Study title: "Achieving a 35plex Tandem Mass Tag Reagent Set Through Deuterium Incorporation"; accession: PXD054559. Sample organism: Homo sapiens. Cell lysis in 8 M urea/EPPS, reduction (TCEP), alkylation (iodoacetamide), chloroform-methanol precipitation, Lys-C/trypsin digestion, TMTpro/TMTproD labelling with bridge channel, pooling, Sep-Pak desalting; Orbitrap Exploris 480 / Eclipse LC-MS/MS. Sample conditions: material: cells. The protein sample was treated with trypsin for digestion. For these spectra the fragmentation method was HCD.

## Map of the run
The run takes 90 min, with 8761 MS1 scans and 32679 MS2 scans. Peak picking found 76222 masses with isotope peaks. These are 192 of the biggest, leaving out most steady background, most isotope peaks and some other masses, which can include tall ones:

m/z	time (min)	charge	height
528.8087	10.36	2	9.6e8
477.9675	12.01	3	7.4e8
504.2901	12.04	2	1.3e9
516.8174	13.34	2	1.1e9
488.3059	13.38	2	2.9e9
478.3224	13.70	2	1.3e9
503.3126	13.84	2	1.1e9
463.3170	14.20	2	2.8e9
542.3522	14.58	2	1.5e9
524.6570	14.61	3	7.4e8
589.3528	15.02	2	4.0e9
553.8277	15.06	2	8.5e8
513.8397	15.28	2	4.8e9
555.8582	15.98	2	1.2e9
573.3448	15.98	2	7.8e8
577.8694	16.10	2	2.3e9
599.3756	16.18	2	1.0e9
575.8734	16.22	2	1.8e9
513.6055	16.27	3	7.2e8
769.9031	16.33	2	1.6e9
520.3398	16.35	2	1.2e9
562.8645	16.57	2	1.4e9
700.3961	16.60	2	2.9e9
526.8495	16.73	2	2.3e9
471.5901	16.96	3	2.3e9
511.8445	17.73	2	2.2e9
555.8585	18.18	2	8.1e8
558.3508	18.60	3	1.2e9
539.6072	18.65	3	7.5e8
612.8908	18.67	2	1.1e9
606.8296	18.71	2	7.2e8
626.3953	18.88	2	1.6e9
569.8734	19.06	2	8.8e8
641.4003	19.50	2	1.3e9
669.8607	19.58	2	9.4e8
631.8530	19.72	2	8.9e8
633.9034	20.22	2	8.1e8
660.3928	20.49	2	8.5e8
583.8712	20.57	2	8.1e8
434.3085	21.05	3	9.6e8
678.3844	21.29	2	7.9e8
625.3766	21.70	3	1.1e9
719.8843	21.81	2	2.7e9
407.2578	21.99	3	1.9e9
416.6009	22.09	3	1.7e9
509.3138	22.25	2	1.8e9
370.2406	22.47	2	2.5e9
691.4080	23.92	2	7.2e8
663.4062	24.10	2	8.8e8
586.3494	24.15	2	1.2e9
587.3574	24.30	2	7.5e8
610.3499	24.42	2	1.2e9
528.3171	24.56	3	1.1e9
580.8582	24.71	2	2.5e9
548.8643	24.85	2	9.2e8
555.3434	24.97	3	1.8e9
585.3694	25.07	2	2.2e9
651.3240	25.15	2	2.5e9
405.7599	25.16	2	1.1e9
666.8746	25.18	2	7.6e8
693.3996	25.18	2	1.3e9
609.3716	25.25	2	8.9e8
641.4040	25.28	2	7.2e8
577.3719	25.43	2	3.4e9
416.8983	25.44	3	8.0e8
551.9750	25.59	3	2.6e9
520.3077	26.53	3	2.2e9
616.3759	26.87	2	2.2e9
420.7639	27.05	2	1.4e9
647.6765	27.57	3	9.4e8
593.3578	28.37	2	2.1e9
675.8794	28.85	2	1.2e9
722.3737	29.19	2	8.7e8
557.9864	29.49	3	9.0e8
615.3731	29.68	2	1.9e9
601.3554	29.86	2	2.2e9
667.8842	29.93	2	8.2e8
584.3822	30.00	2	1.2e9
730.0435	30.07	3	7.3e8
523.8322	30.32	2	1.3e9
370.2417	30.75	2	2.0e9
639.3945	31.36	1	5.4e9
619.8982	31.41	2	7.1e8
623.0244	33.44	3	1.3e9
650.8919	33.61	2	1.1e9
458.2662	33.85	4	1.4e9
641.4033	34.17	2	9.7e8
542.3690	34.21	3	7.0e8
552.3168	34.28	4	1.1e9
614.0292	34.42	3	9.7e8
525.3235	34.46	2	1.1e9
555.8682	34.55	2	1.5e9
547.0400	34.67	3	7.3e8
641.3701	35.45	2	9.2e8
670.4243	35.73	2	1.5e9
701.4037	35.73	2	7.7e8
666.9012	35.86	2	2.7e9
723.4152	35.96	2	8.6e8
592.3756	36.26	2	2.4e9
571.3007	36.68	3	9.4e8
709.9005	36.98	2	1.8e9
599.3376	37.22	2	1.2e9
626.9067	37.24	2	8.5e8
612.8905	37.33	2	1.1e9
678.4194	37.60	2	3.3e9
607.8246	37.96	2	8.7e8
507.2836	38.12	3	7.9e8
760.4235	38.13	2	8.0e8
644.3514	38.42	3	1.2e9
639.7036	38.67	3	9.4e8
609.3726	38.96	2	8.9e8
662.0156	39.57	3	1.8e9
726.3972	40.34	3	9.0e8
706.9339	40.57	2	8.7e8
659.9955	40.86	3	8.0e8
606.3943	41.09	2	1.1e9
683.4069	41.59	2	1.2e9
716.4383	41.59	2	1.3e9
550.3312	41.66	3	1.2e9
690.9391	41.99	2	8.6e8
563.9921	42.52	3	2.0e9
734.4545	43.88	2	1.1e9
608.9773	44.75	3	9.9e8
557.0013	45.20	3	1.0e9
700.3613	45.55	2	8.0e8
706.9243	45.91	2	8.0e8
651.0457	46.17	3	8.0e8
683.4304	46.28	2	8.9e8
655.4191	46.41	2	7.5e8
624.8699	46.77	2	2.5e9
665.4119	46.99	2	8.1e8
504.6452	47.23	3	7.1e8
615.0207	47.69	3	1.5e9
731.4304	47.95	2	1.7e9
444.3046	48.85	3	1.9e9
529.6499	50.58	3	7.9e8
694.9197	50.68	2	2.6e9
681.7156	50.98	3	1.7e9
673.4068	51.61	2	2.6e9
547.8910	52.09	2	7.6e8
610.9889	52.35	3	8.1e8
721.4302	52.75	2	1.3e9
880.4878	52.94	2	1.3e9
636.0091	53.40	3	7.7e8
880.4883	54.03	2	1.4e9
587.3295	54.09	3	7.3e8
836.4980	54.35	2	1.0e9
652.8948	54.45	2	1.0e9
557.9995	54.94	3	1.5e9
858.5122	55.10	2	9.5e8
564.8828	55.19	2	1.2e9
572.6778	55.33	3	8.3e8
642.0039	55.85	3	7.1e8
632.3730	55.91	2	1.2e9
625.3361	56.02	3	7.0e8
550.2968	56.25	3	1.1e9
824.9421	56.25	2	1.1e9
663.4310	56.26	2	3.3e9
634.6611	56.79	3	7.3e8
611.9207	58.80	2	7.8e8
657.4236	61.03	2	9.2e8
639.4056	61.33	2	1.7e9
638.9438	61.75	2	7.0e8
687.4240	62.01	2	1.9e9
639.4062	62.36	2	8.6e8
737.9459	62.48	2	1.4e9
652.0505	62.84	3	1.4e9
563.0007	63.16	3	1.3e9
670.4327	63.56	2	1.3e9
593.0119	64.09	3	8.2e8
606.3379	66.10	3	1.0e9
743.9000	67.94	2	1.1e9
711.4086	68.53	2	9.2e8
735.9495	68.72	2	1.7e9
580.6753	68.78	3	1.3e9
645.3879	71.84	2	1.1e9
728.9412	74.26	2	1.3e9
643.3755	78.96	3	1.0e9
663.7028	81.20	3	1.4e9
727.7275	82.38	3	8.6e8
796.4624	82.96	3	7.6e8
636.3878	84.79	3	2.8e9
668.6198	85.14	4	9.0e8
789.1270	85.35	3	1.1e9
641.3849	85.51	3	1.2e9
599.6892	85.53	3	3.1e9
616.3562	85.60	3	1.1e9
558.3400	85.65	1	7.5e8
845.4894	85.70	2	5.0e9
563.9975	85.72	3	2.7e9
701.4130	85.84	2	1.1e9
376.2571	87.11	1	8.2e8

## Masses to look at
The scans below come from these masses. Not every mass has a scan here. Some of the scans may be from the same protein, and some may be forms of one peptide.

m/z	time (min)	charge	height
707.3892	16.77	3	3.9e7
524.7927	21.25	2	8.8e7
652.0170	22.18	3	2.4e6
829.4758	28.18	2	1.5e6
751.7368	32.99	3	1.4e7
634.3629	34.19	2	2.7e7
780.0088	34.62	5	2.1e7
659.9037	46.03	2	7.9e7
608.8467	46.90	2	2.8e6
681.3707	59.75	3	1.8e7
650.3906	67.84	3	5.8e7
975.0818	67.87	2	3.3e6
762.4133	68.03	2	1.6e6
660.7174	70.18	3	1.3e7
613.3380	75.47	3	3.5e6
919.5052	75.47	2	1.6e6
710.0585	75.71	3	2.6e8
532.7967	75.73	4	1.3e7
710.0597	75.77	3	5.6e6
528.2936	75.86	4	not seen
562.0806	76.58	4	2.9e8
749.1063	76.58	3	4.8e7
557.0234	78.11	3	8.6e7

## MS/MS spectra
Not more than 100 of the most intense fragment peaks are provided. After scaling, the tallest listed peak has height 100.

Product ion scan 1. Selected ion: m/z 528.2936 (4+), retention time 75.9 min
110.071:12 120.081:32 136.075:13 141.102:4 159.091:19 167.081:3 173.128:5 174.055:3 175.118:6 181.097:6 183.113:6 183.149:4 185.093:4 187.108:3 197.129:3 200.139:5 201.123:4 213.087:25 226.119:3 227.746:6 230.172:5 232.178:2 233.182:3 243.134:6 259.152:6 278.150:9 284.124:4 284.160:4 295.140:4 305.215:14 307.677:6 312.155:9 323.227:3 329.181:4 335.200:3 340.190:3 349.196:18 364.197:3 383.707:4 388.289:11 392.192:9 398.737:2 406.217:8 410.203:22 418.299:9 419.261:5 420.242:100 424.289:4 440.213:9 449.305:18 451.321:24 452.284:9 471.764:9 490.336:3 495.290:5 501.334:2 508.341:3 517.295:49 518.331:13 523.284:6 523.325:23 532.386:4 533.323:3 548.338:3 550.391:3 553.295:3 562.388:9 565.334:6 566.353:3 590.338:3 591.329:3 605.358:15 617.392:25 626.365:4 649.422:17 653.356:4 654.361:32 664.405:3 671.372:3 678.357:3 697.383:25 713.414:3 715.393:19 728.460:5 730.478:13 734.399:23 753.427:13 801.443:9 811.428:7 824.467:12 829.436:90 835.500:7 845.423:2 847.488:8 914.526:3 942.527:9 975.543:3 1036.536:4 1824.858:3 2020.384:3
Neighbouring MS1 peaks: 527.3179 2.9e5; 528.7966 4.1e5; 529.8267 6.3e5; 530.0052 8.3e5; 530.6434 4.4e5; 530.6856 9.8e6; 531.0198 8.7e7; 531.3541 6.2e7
Interpreted peaks:
| m/z | ion |
|---|---|
| 120.081 | immonium F |
| 284.124 | int(APD) |
| 305.215 | cleaved tag |
| 312.155 | int(PDV) |
| 424.289 | a1 |
| 440.213 | int(PDVQ) |
| 451.321 | y1 |
| 452.284 | b1 |
| 508.341 | y2 |
| 523.325 | b2 |
| 553.295 | int(PDVQI) |
| 605.358 | y3 |
| 626.365 | a3 |
| 654.361 | b3 |
| 734.399 | y4 |
| 753.427 | b4 |
| 824.467 | b5 |
| 847.488 | y5 |
| 975.543 | y6 |
| 1036.536 | b7 |
Possible sequences:
#1 (+304.21)-FAMVAPDVQIED(-18.01)GK(+304.21)	90%
From: SUMO-activating enzyme subunit 2 (UBA2, Q9UBT2)

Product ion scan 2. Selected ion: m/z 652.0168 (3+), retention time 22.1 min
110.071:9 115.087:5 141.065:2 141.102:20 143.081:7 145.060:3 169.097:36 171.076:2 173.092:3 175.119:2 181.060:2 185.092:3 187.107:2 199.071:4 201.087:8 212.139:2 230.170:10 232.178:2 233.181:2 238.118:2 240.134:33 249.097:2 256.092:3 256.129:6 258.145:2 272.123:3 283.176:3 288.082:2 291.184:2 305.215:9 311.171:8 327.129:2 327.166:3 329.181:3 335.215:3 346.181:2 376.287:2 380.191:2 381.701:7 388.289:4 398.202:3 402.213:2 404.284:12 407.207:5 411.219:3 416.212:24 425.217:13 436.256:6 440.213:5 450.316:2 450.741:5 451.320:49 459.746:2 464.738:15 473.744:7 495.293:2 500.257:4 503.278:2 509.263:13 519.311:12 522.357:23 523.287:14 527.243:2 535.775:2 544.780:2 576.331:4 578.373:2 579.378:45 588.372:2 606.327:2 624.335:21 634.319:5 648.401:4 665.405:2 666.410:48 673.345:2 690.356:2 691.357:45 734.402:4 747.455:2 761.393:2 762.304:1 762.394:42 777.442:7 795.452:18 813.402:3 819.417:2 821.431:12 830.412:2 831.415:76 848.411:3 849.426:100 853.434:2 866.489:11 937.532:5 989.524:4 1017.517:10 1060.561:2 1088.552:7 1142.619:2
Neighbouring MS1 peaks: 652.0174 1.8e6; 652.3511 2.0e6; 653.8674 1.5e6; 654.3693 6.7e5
Interpreted peaks:
| m/z | ion |
|---|---|
| 115.087 | int(AA-CO) |
| 141.102 | int(PA-CO) |
| 143.081 | int(AA) |
| 145.060 | int(SG) |
| 169.097 | int(PA) |
| 173.092 | int(AE-CO) |
| 185.092 | int(SP) |
| 201.087 | int(AE) |
| 238.118 | int(ASP-H2O) |
| 240.134 | int(PAA) |
| 256.129 | int(ASP) |
| 272.123 | int(AAE) |
| 288.082 | int(N(+0.98)GD) |
| 305.215 | cleaved tag |
| 311.171 | int(PAAA) |
| 327.166 | int(ASPA) |
| 376.287 | a1 |
| 404.284 | b1 |
| 440.213 | int(PAAAE) |
| 451.320 | y1 |
| 519.311 | b2 |
| 522.357 | y2 |
| 527.243 | int(PAAAES) |
| 576.331 | b3 |
| 579.378 | y3 |
| 648.401 | y4-H2O |
| 666.410 | y4 |
| 673.345 | b4-H2O |
| 691.357 | b4 |
| 734.402 | a5 |
| 762.394 | b5 |
| 777.442 | y5-H2O |
| 795.452 | y5 |
| 821.431 | a6 |
| 831.415 | b6-H2O |
| 849.426 | b6 |
| 866.489 | y6 |
| 937.532 | y7 |
| 989.524 | a8 |
| 1017.517 | b8 |
| 1060.561 | a9 |
| 1088.552 | b9 |
Possible sequences:
#1 (+304.21)-VN(+0.98)GDASPAAAESGAK(+304.21)	99%
From: Myristoylated alanine-rich C-kinase substrate (MARCKS, P29966)

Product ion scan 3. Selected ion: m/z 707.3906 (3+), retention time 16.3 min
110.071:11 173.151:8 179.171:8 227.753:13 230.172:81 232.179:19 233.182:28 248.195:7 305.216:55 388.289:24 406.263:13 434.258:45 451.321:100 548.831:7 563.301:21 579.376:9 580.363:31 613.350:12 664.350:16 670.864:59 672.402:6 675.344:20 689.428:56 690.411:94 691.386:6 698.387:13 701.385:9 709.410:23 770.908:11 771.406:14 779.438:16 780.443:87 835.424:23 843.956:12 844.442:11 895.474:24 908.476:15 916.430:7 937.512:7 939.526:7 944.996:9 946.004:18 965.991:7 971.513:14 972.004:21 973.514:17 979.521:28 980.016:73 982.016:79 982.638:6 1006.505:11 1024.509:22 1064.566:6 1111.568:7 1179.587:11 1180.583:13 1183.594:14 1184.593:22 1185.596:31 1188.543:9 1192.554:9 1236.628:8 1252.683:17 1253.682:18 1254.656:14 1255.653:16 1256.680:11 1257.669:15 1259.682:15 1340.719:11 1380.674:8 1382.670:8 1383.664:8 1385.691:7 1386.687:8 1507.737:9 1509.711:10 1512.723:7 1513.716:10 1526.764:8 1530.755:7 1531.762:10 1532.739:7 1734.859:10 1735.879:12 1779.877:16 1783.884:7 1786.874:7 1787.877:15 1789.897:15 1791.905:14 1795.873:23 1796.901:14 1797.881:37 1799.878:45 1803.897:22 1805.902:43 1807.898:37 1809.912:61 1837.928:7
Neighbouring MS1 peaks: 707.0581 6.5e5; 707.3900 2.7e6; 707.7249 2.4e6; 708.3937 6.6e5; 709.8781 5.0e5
Interpreted peaks:
| m/z | ion |
|---|---|
| 305.216 | cleaved tag |
| 406.263 | a1 |
| 434.258 | b1 |
| 451.321 | y1 |
| 548.831 | b4^2 |
| 563.301 | b2 |
| 580.363 | y2 |
| 613.350 | b5^2 |
| 664.350 | b3 |
| 670.864 | b6^2 |
| 701.385 | p-H2O^3 |
| 709.410 | y3 |
| 770.908 | b8^2 |
| 771.406 | b8^2 M+1 |
| 779.438 | y8^2 |
| 780.443 | y4 |
| 835.424 | b9^2 |
| 843.956 | y9^2 |
| 895.474 | y5 |
| 1006.505 | y6-H2O |
| 1024.509 | y6 |
| 1340.719 | b6 |
Possible sequences:
#1 (+304.21)-EETK(+304.21)EDAEEK(+304.21)	99%
From: Ran-specific GTPase-activating protein (RANBP1, P43487)

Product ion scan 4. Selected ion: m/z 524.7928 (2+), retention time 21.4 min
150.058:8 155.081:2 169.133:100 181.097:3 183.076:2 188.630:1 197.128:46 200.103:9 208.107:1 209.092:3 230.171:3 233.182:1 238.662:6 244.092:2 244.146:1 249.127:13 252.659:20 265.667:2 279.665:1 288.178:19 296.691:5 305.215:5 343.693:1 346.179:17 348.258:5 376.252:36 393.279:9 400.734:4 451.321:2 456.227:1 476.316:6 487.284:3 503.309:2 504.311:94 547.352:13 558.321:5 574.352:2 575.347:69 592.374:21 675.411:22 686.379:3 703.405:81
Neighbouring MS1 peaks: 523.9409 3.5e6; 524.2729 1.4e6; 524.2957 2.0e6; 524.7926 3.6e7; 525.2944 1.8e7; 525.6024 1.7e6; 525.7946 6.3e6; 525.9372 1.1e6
Interpreted peaks:
| m/z | ion |
|---|---|
| 150.058 | y1 |
| 169.133 | int(PV-CO) |
| 197.128 | int(PV) |
| 200.103 | int(QA) |
| 249.127 | y2 |
| 305.215 | cleaved tag |
| 346.179 | y3 |
| 348.258 | a1 |
| 376.252 | b1 |
| 456.227 | y4-H2O |
| 476.316 | a2 |
| 487.284 | b2-NH3 |
| 504.311 | b2 |
| 547.352 | a3 |
| 558.321 | b3-NH3 |
| 575.347 | b3 |
| 675.411 | a4 |
| 686.379 | b4-NH3 |
| 703.405 | b4 |
Possible sequences:
#1 (+304.21)-AQAQPVM	99%
From: ATP synthase peripheral stalk subunit b, mitochondrial (ATP5PB, P24539)

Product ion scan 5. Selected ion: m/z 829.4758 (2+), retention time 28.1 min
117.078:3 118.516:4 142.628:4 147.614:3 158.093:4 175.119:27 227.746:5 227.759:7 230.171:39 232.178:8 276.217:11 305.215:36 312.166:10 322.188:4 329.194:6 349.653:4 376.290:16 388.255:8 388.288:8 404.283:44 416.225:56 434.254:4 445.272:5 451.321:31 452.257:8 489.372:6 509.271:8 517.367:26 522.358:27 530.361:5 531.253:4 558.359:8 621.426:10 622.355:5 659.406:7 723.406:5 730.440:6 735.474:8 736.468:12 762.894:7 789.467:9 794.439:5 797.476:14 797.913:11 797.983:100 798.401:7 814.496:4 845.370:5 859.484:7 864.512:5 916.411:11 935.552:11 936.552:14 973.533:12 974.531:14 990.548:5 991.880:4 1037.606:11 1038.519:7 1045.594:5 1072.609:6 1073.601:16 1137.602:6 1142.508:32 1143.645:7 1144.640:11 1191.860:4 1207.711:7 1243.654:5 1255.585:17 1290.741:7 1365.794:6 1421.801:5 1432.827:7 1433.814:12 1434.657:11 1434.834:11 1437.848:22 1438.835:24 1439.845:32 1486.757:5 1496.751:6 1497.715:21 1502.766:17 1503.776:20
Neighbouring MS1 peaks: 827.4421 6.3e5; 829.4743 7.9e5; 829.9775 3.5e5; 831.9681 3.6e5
Interpreted peaks:
| m/z | ion |
|---|---|
| 305.215 | cleaved tag |
| 445.272 | b2-CH4SO |
| 451.321 | y1 |
| 452.257 | b1 |
| 509.271 | b2 |
| 522.358 | y2 |
| 558.359 | b3-CH4SO |
| 621.426 | y3 |
| 622.355 | b3 |
| 659.406 | b4-CH4SO |
| 723.406 | b4 |
| 730.440 | b5-CH4SO |
| 735.474 | y4 |
| 794.439 | b5 |
| 797.476 | p-CH4SO^2 |
| 859.484 | b6-CH4SO |
| 864.512 | y5 |
| 935.552 | y6 |
| 973.533 | b7-CH4SO |
| 974.531 | b7-CH4SO M+1 |
Possible sequences:
#1 (+304.21)-M(+15.99)GITAENVAK(+304.21)	90%
From: Acetyl-CoA acetyltransferase, cytosolic (ACAT2, Q9BWD1)

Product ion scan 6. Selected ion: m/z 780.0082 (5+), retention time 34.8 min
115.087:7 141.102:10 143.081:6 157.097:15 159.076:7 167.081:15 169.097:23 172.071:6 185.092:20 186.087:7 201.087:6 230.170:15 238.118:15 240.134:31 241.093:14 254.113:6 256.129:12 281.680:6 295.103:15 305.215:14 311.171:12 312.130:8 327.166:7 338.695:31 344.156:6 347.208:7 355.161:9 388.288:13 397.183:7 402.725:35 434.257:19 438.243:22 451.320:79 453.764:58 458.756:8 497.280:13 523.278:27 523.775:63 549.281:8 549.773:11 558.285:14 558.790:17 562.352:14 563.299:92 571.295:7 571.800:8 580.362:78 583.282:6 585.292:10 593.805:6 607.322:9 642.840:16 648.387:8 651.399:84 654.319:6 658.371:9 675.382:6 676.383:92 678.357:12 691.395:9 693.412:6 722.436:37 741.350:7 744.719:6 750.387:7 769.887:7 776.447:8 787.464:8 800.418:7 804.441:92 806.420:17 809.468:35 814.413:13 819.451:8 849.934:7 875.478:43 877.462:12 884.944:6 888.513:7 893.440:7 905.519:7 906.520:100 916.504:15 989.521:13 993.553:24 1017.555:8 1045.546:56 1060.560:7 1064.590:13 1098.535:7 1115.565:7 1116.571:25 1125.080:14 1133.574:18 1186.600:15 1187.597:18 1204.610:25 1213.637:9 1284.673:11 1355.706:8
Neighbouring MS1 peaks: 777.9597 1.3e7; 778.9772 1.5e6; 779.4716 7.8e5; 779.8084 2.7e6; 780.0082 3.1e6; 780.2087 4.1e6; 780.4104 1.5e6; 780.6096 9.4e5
Interpreted peaks:
| m/z | ion |
|---|---|
| 115.087 | int(AA-CO) |
| 141.102 | int(AP-CO) |
| 143.081 | int(AA) |
| 157.097 | int(SP-CO) |
| 159.076 | int(SA) |
| 167.081 | int(SP-H2O) |
| 169.097 | int(AP) |
| 172.071 | int(NG) |
| 185.092 | int(SP) |
| 186.087 | int(AN) |
| 201.087 | int(AE) |
| 238.118 | int(SAP-H2O) |
| 240.134 | int(APA) |
| 256.129 | int(SAP) |
| 281.680 | y2-H2O^2 |
| 305.215 | cleaved tag |
| 311.171 | int(APAA) |
| 327.166 | int(SAPA) |
| 355.161 | int(PAAD) |
| 434.257 | b1 |
| 451.320 | y1 |
| 453.764 | y6^2 |
| 497.280 | y7^2 |
| 562.352 | y2-H2O |
| 563.299 | b2 |
| 580.362 | y2 |
| 648.387 | a3 |
| 651.399 | y3 |
| 658.371 | b3-H2O |
| 676.383 | b3 |
| 691.395 | int(K(+304.21)EE) |
| 722.436 | y4 |
| 776.447 | a4 |
| 787.464 | int(PAADK(+304.21)) |
| 804.441 | b4 |
| 806.420 | int(DK(+304.21)EE) |
| 809.468 | y5 |
| 875.478 | b5 |
| 888.513 | y6-H2O |
| 906.520 | y6 |
| 916.504 | int(PAADK(+304.21)E) |
| 989.521 | b6 |
| 993.553 | y7 |
| 1060.560 | b15^2 |
| 1064.590 | y8 |
| 1115.565 | b8-H2O |
| 1116.571 | b8-H2O M+1 |
| 1125.080 | b16^2 |
| 1133.574 | b8 |
| 1186.600 | b9-H2O |
| 1187.597 | b9-H2O M+1 |
| 1204.610 | b9 |
Possible sequences:
#1 (+304.21)-EELQANGSAPAADK(+304.21)EEPAAAGSGAASPSAAEK(+304.21) isolated at M+1	99%
From: Myristoylated alanine-rich C-kinase substrate (MARCKS, P29966)

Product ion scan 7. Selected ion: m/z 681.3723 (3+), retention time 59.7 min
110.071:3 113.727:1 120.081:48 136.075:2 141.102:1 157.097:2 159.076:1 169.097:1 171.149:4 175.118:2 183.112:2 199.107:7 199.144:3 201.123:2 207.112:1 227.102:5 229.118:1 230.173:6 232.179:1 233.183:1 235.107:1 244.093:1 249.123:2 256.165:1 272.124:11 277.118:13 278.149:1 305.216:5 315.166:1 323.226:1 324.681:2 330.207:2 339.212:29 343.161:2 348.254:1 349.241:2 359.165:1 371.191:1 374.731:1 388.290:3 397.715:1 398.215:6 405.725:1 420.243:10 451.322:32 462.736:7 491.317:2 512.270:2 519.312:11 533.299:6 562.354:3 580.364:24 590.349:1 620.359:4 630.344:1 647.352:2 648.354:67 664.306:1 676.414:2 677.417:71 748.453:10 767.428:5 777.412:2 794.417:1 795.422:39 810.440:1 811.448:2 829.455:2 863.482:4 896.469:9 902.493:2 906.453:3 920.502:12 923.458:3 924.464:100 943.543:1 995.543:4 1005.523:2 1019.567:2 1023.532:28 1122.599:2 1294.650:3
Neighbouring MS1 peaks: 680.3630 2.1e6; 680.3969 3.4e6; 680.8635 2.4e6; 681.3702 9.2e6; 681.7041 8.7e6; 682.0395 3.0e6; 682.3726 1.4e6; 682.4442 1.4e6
Interpreted peaks:
| m/z | ion |
|---|---|
| 120.081 | immonium F |
| 141.102 | int(AP-CO) |
| 157.097 | int(VG) |
| 169.097 | int(AP) |
| 171.149 | int(VV-CO) |
| 199.107 | int(PE-CO) |
| 199.144 | int(VV) |
| 201.123 | int(VE-CO) |
| 227.102 | int(PE) |
| 229.118 | int(VE) |
| 244.093 | int(GDA) |
| 249.123 | int(EF-CO) |
| 256.165 | int(VVG) |
| 272.124 | int(VGD) |
| 277.118 | int(EF) |
| 305.216 | cleaved tag |
| 330.207 | y3-H2O^2 |
| 339.212 | y3^2 |
| 343.161 | int(VGDA) |
| 371.191 | int(VVGD) |
| 374.731 | y4^2 |
| 420.243 | b1 |
| 451.322 | y1 |
| 491.317 | a2 |
| 519.312 | b2 |
| 562.354 | y2-H2O |
| 580.364 | y2 |
| 620.359 | a3 |
| 630.344 | b3-H2O |
| 648.354 | b3 |
| 677.417 | y3 |
| 748.453 | y4 |
| 767.428 | a4 |
| 777.412 | b4-H2O |
| 795.422 | b4 |
| 863.482 | y5 |
| 896.469 | a5 |
| 902.493 | y6-H2O |
| 906.453 | b5-H2O |
| 920.502 | y6 |
| 924.464 | b5 |
| 995.543 | a6 |
| 1005.523 | b6-H2O |
| 1019.567 | y7 |
| 1023.532 | b6 |
| 1122.599 | b7 |
| 1294.650 | b9 |
Possible sequences:
#1 (+304.21)-DVEFEVVGDAPEK(+304.21)	99%
From: SUMO-activating enzyme subunit 2 (UBA2, Q9UBT2)

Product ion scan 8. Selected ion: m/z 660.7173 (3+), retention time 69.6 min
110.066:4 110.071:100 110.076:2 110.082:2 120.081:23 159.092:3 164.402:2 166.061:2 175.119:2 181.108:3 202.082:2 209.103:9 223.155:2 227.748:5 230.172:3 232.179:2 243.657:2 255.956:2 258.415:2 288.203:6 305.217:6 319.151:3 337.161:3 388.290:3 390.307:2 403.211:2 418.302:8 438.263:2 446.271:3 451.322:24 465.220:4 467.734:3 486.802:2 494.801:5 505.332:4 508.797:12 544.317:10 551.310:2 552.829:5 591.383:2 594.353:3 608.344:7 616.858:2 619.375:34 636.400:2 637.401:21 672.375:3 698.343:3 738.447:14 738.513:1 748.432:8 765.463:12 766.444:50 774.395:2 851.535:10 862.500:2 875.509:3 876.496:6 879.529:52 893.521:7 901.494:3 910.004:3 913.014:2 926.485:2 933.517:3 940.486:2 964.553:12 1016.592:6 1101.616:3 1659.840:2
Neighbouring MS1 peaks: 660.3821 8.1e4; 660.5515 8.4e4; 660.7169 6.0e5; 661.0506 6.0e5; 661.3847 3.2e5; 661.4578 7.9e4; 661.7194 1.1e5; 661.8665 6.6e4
Interpreted peaks:
| m/z | ion |
|---|---|
| 110.071 | immonium H |
| 120.081 | immonium F |
| 159.092 | immonium W |
| 181.108 | int(HA-CO) |
| 202.082 | int(SN) |
| 209.103 | int(HA) |
| 305.217 | cleaved tag |
| 337.161 | int(HAQ) |
| 390.307 | a1 |
| 418.302 | b1 |
| 451.322 | y1 |
| 465.220 | int(HAQQ) |
| 505.332 | b2 |
| 508.797 | b6^2 |
| 544.317 | b7^2 |
| 551.310 | y6^2 |
| 591.383 | a3 |
| 608.344 | b8^2 |
| 619.375 | b3 |
| 637.401 | y2 |
| 672.375 | b9^2 |
| 738.447 | a4 |
| 748.432 | b4-H2O |
| 765.463 | y3 |
| 766.444 | b4 |
| 851.535 | a5 |
| 862.500 | b5-NH3 |
| 875.509 | y4-H2O |
| 876.496 | y4-NH3 |
| 879.529 | b5 |
| 893.521 | y4 |
| 964.553 | y5 |
| 1016.592 | b6 |
| 1101.616 | y6 |
Possible sequences:
#1 (+304.21)-LSNFLHAQQWK(+304.21)	99%
From: Eukaryotic elongation factor 2 kinase (EEF2K, O00418)

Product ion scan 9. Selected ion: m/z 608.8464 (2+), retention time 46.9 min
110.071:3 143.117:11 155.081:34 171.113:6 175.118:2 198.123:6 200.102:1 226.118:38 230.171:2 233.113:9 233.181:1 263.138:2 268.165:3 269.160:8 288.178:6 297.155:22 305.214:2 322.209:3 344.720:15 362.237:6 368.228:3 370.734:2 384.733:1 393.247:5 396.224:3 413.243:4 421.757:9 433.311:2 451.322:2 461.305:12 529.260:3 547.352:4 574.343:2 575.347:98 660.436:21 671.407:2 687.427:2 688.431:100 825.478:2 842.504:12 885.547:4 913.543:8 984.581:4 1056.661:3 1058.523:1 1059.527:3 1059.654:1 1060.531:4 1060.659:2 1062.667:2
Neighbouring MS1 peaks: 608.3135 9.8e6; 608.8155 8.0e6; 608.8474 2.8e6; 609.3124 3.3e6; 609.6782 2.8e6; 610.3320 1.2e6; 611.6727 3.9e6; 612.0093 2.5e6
Interpreted peaks:
| m/z | ion |
|---|---|
| 143.117 | int(AV-CO) |
| 155.081 | int(PG) |
| 171.113 | int(AV) |
| 200.102 | int(GAA) |
| 226.118 | int(PGA) |
| 233.113 | y2 |
| 268.165 | int(LPG) |
| 297.155 | int(PGAA) |
| 305.214 | cleaved tag |
| 362.237 | b1 |
| 396.224 | int(PGAAV) |
| 433.311 | a2 |
| 461.305 | b2 |
| 529.260 | y6 |
| 547.352 | a3 |
| 575.347 | b3 |
| 660.436 | a4 |
| 671.407 | b4-NH3 |
| 688.431 | b4 |
| 825.478 | b6-NH3 |
| 842.504 | b6 |
| 885.547 | a7 |
| 913.543 | b7 |
| 984.581 | b8 |
Possible sequences:
#1 (+304.21)-GVNLPGAAVD	99%
From: Pyruvate kinase PKM (PKM, P14618)

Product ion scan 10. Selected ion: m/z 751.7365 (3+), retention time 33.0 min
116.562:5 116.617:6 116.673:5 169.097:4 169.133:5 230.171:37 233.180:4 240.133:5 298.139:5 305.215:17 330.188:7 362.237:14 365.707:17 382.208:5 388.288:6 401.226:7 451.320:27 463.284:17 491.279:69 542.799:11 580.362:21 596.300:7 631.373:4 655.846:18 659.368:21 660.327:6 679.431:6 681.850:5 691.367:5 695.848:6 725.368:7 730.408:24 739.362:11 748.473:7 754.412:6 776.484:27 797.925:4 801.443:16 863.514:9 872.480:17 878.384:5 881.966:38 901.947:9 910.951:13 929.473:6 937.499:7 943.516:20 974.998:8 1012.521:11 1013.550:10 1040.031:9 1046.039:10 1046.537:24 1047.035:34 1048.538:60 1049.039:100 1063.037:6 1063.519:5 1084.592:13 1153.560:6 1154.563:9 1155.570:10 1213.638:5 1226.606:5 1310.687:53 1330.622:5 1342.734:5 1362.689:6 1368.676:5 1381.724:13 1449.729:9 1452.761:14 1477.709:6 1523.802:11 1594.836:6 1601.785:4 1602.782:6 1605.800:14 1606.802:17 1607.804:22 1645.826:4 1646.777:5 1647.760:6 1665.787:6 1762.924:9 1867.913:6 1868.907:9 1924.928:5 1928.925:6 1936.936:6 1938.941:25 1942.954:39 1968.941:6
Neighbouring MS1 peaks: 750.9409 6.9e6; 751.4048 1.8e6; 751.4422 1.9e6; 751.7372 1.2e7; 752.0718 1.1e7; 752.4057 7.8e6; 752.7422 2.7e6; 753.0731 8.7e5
Interpreted peaks: no ion series assigned
Possible sequences: none found

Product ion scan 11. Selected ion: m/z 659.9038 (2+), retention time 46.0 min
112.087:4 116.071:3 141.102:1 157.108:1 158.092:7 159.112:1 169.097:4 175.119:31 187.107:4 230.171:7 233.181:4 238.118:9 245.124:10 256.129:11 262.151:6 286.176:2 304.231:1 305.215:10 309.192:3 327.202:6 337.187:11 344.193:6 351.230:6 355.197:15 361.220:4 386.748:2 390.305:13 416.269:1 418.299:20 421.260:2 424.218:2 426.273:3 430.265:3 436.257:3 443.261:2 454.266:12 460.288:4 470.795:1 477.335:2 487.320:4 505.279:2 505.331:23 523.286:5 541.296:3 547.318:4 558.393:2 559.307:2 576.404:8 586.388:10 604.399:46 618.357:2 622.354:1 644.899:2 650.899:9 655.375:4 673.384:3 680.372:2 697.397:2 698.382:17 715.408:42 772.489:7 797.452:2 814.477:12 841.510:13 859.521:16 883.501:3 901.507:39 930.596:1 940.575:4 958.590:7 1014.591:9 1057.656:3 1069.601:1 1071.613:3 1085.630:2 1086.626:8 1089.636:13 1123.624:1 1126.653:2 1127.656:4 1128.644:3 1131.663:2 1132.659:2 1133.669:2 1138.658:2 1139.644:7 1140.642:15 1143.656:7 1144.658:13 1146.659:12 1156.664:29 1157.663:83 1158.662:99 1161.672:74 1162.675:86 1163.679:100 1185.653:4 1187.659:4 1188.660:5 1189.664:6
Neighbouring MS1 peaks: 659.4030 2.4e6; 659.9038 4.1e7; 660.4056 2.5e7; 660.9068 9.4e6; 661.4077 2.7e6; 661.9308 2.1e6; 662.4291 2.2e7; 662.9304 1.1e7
Interpreted peaks:
| m/z | ion |
|---|---|
| 112.087 | immonium R-NH3 |
| 157.108 | y1-H2O |
| 158.092 | y1-NH3 |
| 175.119 | y1 |
| 238.118 | int(PAS-H2O) |
| 245.124 | y2-NH3 |
| 256.129 | int(PAS) |
| 262.151 | y2 |
| 286.176 | int(SVV) |
| 305.215 | cleaved tag |
| 344.193 | y3-NH3 |
| 355.197 | int(SVPA) |
| 361.220 | y3 |
| 390.305 | a1 |
| 418.299 | b1 |
| 443.261 | y4-NH3 |
| 454.266 | int(PASVV) |
| 460.288 | y4 |
| 477.335 | a2 |
| 487.320 | b2-H2O |
| 505.331 | b2 |
| 541.296 | int(PASVVS) |
| 547.318 | y5 |
| 576.404 | a3 |
| 586.388 | b3-H2O |
| 604.399 | b3 |
| 618.357 | y6 |
| 650.899 | p-H2O^2 |
| 697.397 | y7-H2O |
| 698.382 | y7-NH3 |
| 715.408 | y7 |
| 772.489 | b5 |
| 797.452 | y8-NH3 |
| 814.477 | y8 |
| 841.510 | b6-H2O |
| 859.521 | b6 |
| 883.501 | y9-H2O |
| 901.507 | y9 |
| 930.596 | a7 |
| 940.575 | b7-H2O |
| 958.590 | b7 |
| 1057.656 | b8 |
Possible sequences:
#1 (+304.21)-LSVPASVVSR	99%
From: Ankyrin repeat and KH domain-containing protein 1 (ANKHD1, Q8IWZ3)

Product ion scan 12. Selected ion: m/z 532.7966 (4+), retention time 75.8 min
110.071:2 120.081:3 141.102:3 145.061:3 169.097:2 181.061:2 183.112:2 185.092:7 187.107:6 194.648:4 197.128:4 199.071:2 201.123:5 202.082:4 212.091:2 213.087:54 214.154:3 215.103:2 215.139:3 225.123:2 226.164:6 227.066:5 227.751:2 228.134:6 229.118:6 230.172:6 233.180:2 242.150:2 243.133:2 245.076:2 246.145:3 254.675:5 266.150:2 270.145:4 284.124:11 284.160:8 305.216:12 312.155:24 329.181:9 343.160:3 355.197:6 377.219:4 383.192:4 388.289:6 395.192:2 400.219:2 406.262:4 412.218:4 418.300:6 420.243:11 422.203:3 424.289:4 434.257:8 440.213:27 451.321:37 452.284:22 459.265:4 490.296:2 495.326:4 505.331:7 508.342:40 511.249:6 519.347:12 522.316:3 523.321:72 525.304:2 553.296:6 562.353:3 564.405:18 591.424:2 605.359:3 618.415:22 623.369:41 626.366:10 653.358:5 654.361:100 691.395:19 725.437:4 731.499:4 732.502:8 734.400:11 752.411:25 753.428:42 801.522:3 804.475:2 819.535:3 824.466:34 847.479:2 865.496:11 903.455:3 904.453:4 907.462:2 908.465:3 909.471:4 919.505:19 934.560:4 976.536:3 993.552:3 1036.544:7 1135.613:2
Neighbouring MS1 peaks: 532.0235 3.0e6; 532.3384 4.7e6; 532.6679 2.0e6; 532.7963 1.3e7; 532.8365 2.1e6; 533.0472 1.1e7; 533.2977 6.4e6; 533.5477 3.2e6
Compared with scan 1, the neutral mass is about 18.01 Da heavier. Recurring here: scan 1's b1, b2, b3, b4, b5, b7, y1 and y2. Shifted by that mass: scan 1's y3 to 623.369, y4 to 752.411, y5 to 865.496, y6 to 993.552.
Interpreted peaks:
| m/z | ion |
|---|---|
| 120.081 | immonium F |
| 141.102 | int(AP-CO) |
| 169.097 | int(AP) |
| 185.092 | int(PD-CO) |
| 187.107 | int(DV-CO) |
| 213.087 | int(PD) |
| 214.154 | int(QI-CO) |
| 215.103 | int(DV) |
| 215.139 | int(IE-CO) |
| 225.123 | int(IE-H2O) |
| 226.164 | y1^2 |
| 227.066 | int(ED-H2O) |
| 228.134 | int(VQ) |
| 242.150 | int(QI) |
| 243.133 | int(IE) |
| 245.076 | int(ED) |
| 254.675 | y2^2 |
| 284.124 | int(APD) |
| 305.216 | cleaved tag |
| 312.155 | int(PDV) |
| 343.160 | int(DVQ) |
| 383.192 | int(VAPD) |
| 424.289 | a1 |
| 440.213 | int(PDVQ) |
| 451.321 | y1 |
| 452.284 | b1 |
| 495.326 | a2 |
| 508.342 | y2 |
| 523.321 | b2 |
| 553.296 | int(PDVQI) |
| 605.359 | y3-H2O |
| 623.369 | y3 |
| 626.366 | a3 |
| 654.361 | b3 |
| 725.437 | a4 |
| 734.400 | y4-H2O |
| 752.411 | y4 |
| 753.428 | b4 |
| 824.466 | b5 |
| 847.479 | y5-H2O |
| 865.496 | y5 |
| 976.536 | y6-NH3 |
| 993.552 | y6 |
| 1036.544 | b7 |
| 1135.613 | b8 |
Possible sequences:
#1 (+304.21)-FAMVAPDVQIEDGK(+304.21)	99%
From: SUMO-activating enzyme subunit 2 (UBA2, Q9UBT2)

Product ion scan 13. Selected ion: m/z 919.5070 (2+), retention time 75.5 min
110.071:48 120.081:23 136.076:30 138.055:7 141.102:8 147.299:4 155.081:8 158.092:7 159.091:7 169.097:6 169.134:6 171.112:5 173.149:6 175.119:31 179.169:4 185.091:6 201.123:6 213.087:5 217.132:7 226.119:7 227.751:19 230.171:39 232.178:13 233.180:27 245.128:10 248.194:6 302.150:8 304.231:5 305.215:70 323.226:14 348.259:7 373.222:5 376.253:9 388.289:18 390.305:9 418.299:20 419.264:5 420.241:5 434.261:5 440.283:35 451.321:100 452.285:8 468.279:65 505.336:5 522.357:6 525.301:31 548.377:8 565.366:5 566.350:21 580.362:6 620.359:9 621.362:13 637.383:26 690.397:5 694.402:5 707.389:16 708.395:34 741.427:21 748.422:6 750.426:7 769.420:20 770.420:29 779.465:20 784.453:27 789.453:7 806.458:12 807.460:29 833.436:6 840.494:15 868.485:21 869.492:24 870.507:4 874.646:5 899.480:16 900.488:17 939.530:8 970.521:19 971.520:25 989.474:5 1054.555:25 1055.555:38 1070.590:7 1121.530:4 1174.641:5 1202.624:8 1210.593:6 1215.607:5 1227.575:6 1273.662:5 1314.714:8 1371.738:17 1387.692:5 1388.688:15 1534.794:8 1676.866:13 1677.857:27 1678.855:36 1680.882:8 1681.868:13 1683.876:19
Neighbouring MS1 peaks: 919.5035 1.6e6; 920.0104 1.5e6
Interpreted peaks:
| m/z | ion |
|---|---|
| 120.081 | immonium F |
| 136.076 | immonium Y |
| 302.150 | int(GPF) |
| 305.215 | cleaved tag |
| 440.283 | a1 |
| 451.321 | y1 |
| 468.279 | b1 |
| 525.301 | b2 |
| 566.350 | y2 |
| 620.359 | y3-NH3 |
| 637.383 | y3 |
| 741.427 | a4 |
| 769.420 | b4 |
| 784.453 | y4 |
| 840.494 | a5 |
| 868.485 | b5 |
| 899.480 | y5 |
| 900.488 | y5 M+1 |
| 939.530 | b6 |
| 970.521 | y6 |
| 1054.555 | b7 |
| 1387.692 | b10 |
Possible sequences:
#1 (+304.21)-YGPFVADFADK(+304.21)	99%
From: ATP synthase peripheral stalk subunit b, mitochondrial (ATP5PB, P24539)

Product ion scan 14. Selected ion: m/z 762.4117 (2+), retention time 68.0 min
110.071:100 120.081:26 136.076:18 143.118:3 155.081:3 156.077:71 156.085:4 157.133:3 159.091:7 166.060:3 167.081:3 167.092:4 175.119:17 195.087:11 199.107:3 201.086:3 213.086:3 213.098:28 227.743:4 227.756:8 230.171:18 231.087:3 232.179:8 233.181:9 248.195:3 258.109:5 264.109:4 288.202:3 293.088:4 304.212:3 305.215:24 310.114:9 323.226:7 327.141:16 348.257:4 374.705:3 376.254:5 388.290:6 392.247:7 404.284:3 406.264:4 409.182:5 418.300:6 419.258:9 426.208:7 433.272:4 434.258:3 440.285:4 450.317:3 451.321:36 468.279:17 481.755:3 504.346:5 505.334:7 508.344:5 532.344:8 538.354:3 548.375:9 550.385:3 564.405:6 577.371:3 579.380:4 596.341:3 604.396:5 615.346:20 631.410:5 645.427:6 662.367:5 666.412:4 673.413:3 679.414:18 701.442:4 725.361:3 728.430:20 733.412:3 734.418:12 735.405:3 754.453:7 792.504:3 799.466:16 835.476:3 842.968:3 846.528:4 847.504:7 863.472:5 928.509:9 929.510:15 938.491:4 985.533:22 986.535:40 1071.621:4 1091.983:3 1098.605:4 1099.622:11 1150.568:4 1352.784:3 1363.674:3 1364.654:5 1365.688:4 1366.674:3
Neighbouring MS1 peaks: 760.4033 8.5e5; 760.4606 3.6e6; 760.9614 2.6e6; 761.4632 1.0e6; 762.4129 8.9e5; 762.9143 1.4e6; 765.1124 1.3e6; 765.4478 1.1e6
Interpreted peaks:
| m/z | ion |
|---|---|
| 110.071 | immonium H |
| 120.081 | immonium F |
| 136.076 | immonium Y |
| 156.077 | y1 |
| 195.087 | y2-H2O |
| 201.086 | int(AE) |
| 213.098 | y2 |
| 258.109 | int(AEG) |
| 305.215 | cleaved tag |
| 310.114 | y3-NH3 |
| 327.141 | y3 |
| 409.182 | y4-NH3 |
| 426.208 | y4 |
| 440.285 | a1 |
| 468.279 | b1 |
| 615.346 | b2 |
| 725.361 | y7 |
| 728.430 | b3 |
| 799.466 | b4 |
| 928.509 | b5 |
| 985.533 | b6 |
| 1098.605 | b7 |
Possible sequences:
#1 (+304.21)-YFLAEGIVNGH	99%
From: Elongator complex protein 4 (ELP4, Q96EB1)

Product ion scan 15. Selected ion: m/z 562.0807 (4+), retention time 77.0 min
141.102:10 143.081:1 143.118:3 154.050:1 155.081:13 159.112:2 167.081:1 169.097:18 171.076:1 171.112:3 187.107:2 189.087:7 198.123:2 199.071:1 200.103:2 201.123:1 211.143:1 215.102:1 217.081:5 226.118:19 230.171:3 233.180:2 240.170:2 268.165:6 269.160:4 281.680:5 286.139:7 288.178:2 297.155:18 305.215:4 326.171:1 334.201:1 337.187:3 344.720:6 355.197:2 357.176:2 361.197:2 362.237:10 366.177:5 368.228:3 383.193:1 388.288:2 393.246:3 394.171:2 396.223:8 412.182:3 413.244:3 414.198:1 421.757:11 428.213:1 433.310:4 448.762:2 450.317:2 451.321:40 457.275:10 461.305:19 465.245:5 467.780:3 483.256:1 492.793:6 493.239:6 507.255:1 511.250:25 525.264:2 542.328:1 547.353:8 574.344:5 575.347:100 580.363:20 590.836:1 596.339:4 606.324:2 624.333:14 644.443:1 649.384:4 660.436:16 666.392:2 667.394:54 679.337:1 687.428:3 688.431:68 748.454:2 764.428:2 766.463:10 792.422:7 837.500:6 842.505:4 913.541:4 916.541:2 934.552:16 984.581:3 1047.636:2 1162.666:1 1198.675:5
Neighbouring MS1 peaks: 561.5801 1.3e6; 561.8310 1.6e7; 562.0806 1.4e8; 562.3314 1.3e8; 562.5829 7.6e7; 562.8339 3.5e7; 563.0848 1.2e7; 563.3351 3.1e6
Compared with scan 9, this peptide measures about 1028.62 Da heavier. Recurring here: scan 9's b1, b2, b3, b4, b6, b7 and b8.
Interpreted peaks:
| m/z | ion |
|---|---|
| 141.102 | int(PA-CO) |
| 143.081 | int(AA) |
| 143.118 | int(AV-CO) |
| 155.081 | int(PG) |
| 159.112 | int(VS-CO) |
| 169.097 | int(PA) |
| 171.112 | int(AV) |
| 187.107 | int(VS) |
| 189.087 | int(SE-CO) |
| 199.071 | int(SE-H2O) |
| 200.103 | int(GAA) |
| 211.143 | int(LP) |
| 215.102 | int(VD) |
| 217.081 | int(SE) |
| 226.118 | int(PGA) |
| 268.165 | int(LPG) |
| 281.680 | y2-H2O^2 |
| 286.139 | int(AVD) |
| 297.155 | int(PGAA) |
| 305.215 | cleaved tag |
| 326.171 | int(DLP) |
| 334.201 | y3^2 |
| 355.197 | int(PAVS) |
| 357.176 | int(AAVD) |
| 362.237 | b1 |
| 396.223 | int(PGAAV) |
| 433.310 | a2 |
| 451.321 | y1 |
| 461.305 | b2 |
| 467.780 | y6^2 |
| 511.250 | int(PGAAVD) |
| 547.353 | a3 |
| 575.347 | b3 |
| 580.363 | y2 |
| 649.384 | y3-H2O |
| 660.436 | a4 |
| 667.394 | y3 |
| 688.431 | b4 |
| 748.454 | y4-H2O |
| 766.463 | y4 |
| 837.500 | y5 |
| 842.505 | b6 |
| 913.541 | b7 |
| 916.541 | y6-H2O |
| 934.552 | y6 |
| 984.581 | b8 |
| 1047.636 | y7 |
| 1162.666 | y8 |
| 1198.675 | b10 |
Possible sequences:
#1 (+304.21)-GVNLPGAAVDLPAVSEK(+304.21)	99%
From: Pyruvate kinase PKM (PKM, P14618)

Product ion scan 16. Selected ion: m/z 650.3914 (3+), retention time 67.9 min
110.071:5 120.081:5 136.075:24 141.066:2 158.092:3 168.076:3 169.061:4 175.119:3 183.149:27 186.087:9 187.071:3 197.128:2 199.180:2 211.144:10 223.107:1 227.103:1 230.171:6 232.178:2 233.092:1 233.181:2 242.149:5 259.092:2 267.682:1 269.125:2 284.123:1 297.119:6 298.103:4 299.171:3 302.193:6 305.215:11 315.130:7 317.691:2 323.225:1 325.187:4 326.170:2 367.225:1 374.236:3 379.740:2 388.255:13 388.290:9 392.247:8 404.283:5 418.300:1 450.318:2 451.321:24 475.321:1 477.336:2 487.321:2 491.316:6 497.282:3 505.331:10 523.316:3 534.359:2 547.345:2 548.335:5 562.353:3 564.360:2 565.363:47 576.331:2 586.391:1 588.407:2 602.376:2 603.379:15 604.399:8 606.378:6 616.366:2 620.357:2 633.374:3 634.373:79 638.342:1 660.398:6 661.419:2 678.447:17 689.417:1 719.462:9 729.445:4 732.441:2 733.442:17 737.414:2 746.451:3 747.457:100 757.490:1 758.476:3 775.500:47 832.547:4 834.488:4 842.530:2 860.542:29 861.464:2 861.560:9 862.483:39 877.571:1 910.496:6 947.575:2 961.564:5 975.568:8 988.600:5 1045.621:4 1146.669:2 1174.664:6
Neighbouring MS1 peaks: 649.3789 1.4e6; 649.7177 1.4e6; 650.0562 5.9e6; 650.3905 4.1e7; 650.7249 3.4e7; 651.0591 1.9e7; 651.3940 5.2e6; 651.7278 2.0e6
Interpreted peaks:
| m/z | ion |
|---|---|
| 158.092 | int(QG-CO) |
| 169.061 | int(GE-H2O) |
| 183.149 | int(PL-CO) |
| 186.087 | int(QG) |
| 187.071 | int(GE) |
| 211.144 | int(PL) |
| 227.103 | int(EP) |
| 242.149 | int(IQ) |
| 284.123 | int(GEP) |
| 297.119 | int(QGE-H2O) |
| 299.171 | int(IQG) |
| 305.215 | cleaved tag |
| 315.130 | int(QGE) |
| 325.187 | int(PLN) |
| 379.740 | y4-NH3^2 |
| 388.255 | y4^2 |
| 392.247 | b1 |
| 451.321 | y1 |
| 477.336 | a2 |
| 487.321 | b2-H2O |
| 505.331 | b2 |
| 548.335 | y2-NH3 |
| 565.363 | y2 |
| 606.378 | a3 |
| 616.366 | b3-H2O |
| 634.373 | b3 |
| 661.419 | y3-NH3 |
| 678.447 | y3 |
| 719.462 | a4 |
| 729.445 | b4-H2O |
| 747.457 | b4 |
| 757.490 | y4-H2O |
| 758.476 | y4-NH3 |
| 775.500 | y4 |
| 832.547 | a5 |
| 842.530 | b5-H2O |
| 860.542 | b5 |
| 961.564 | y6 |
| 988.600 | b6 |
| 1045.621 | b7 |
| 1146.669 | a8 |
| 1174.664 | b8 |
Possible sequences:
#1 (+304.21)-SLELIQGEPLNK(+304.21)	99%
From: Ankyrin repeat and KH domain-containing protein 1 (ANKHD1, Q8IWZ3)

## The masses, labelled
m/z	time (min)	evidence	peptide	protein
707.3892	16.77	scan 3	(+304.21)-EETK(+304.21)EDAEEK(+304.21)	RANBP1
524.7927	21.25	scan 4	(+304.21)-AQAQPVM	ATP5PB
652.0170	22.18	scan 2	(+304.21)-VN(+0.98)GDASPAAAESGAK(+304.21)	MARCKS
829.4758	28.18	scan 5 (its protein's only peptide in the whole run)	(+304.21)-M(+15.99)GITAENVAK(+304.21)	ACAT2 (rests on one peptide)
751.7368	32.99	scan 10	unassigned	-
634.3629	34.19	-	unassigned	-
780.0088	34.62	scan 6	(+304.21)-EELQANGSAPAADK(+304.21)EEPAAAGSGAASPSAAEK(+304.21) isolated at M+1	MARCKS
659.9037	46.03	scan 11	(+304.21)-LSVPASVVSR	ANKHD1
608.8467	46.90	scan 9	(+304.21)-GVNLPGAAVD	PKM
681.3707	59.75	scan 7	(+304.21)-DVEFEVVGDAPEK(+304.21)	UBA2
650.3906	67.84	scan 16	(+304.21)-SLELIQGEPLNK(+304.21)	ANKHD1
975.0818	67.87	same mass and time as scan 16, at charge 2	(+304.21)-SLELIQGEPLNK(+304.21)	ANKHD1
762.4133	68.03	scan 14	(+304.21)-YFLAEGIVNGH	ELP4
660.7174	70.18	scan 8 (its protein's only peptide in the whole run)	(+304.21)-LSNFLHAQQWK(+304.21)	EEF2K (rests on one peptide)
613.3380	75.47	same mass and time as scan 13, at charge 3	(+304.21)-YGPFVADFADK(+304.21)	ATP5PB
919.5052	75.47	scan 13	(+304.21)-YGPFVADFADK(+304.21)	ATP5PB
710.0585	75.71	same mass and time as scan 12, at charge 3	(+304.21)-FAMVAPDVQIEDGK(+304.21)	UBA2
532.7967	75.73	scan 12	(+304.21)-FAMVAPDVQIEDGK(+304.21)	UBA2
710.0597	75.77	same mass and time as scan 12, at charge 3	(+304.21)-FAMVAPDVQIEDGK(+304.21)	UBA2
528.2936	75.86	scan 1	(+304.21)-FAMVAPDVQIED(-18.01)GK(+304.21)	UBA2
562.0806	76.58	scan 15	(+304.21)-GVNLPGAAVDLPAVSEK(+304.21)	PKM
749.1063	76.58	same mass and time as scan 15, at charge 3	(+304.21)-GVNLPGAAVDLPAVSEK(+304.21)	PKM
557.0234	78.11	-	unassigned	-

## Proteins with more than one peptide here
- Scans 1, 7 and 12: 2 peptides of SUMO-activating enzyme subunit 2 (UBA2, Q9UBT2). These scans cover residues 473-486 and 541-553 of its 640 residues.
- Scans 2 and 6: 2 peptides of Myristoylated alanine-rich C-kinase substrate (MARCKS, P29966). These scans cover residues 41-87 of its 332 residues.
- Scans 4 and 13: 2 peptides of ATP synthase peripheral stalk subunit b, mitochondrial (ATP5PB, P24539). These scans cover residues 116-126 and 250-256 of its 256 residues.
- Scans 9 and 15: 2 peptides of Pyruvate kinase PKM (PKM, P14618). These scans cover residues 208-224 of its 531 residues.
- Scans 11 and 16: 2 peptides of Ankyrin repeat and KH domain-containing protein 1 (ANKHD1, Q8IWZ3). These scans cover residues 803-814 and 1700-1709 of its 2542 residues.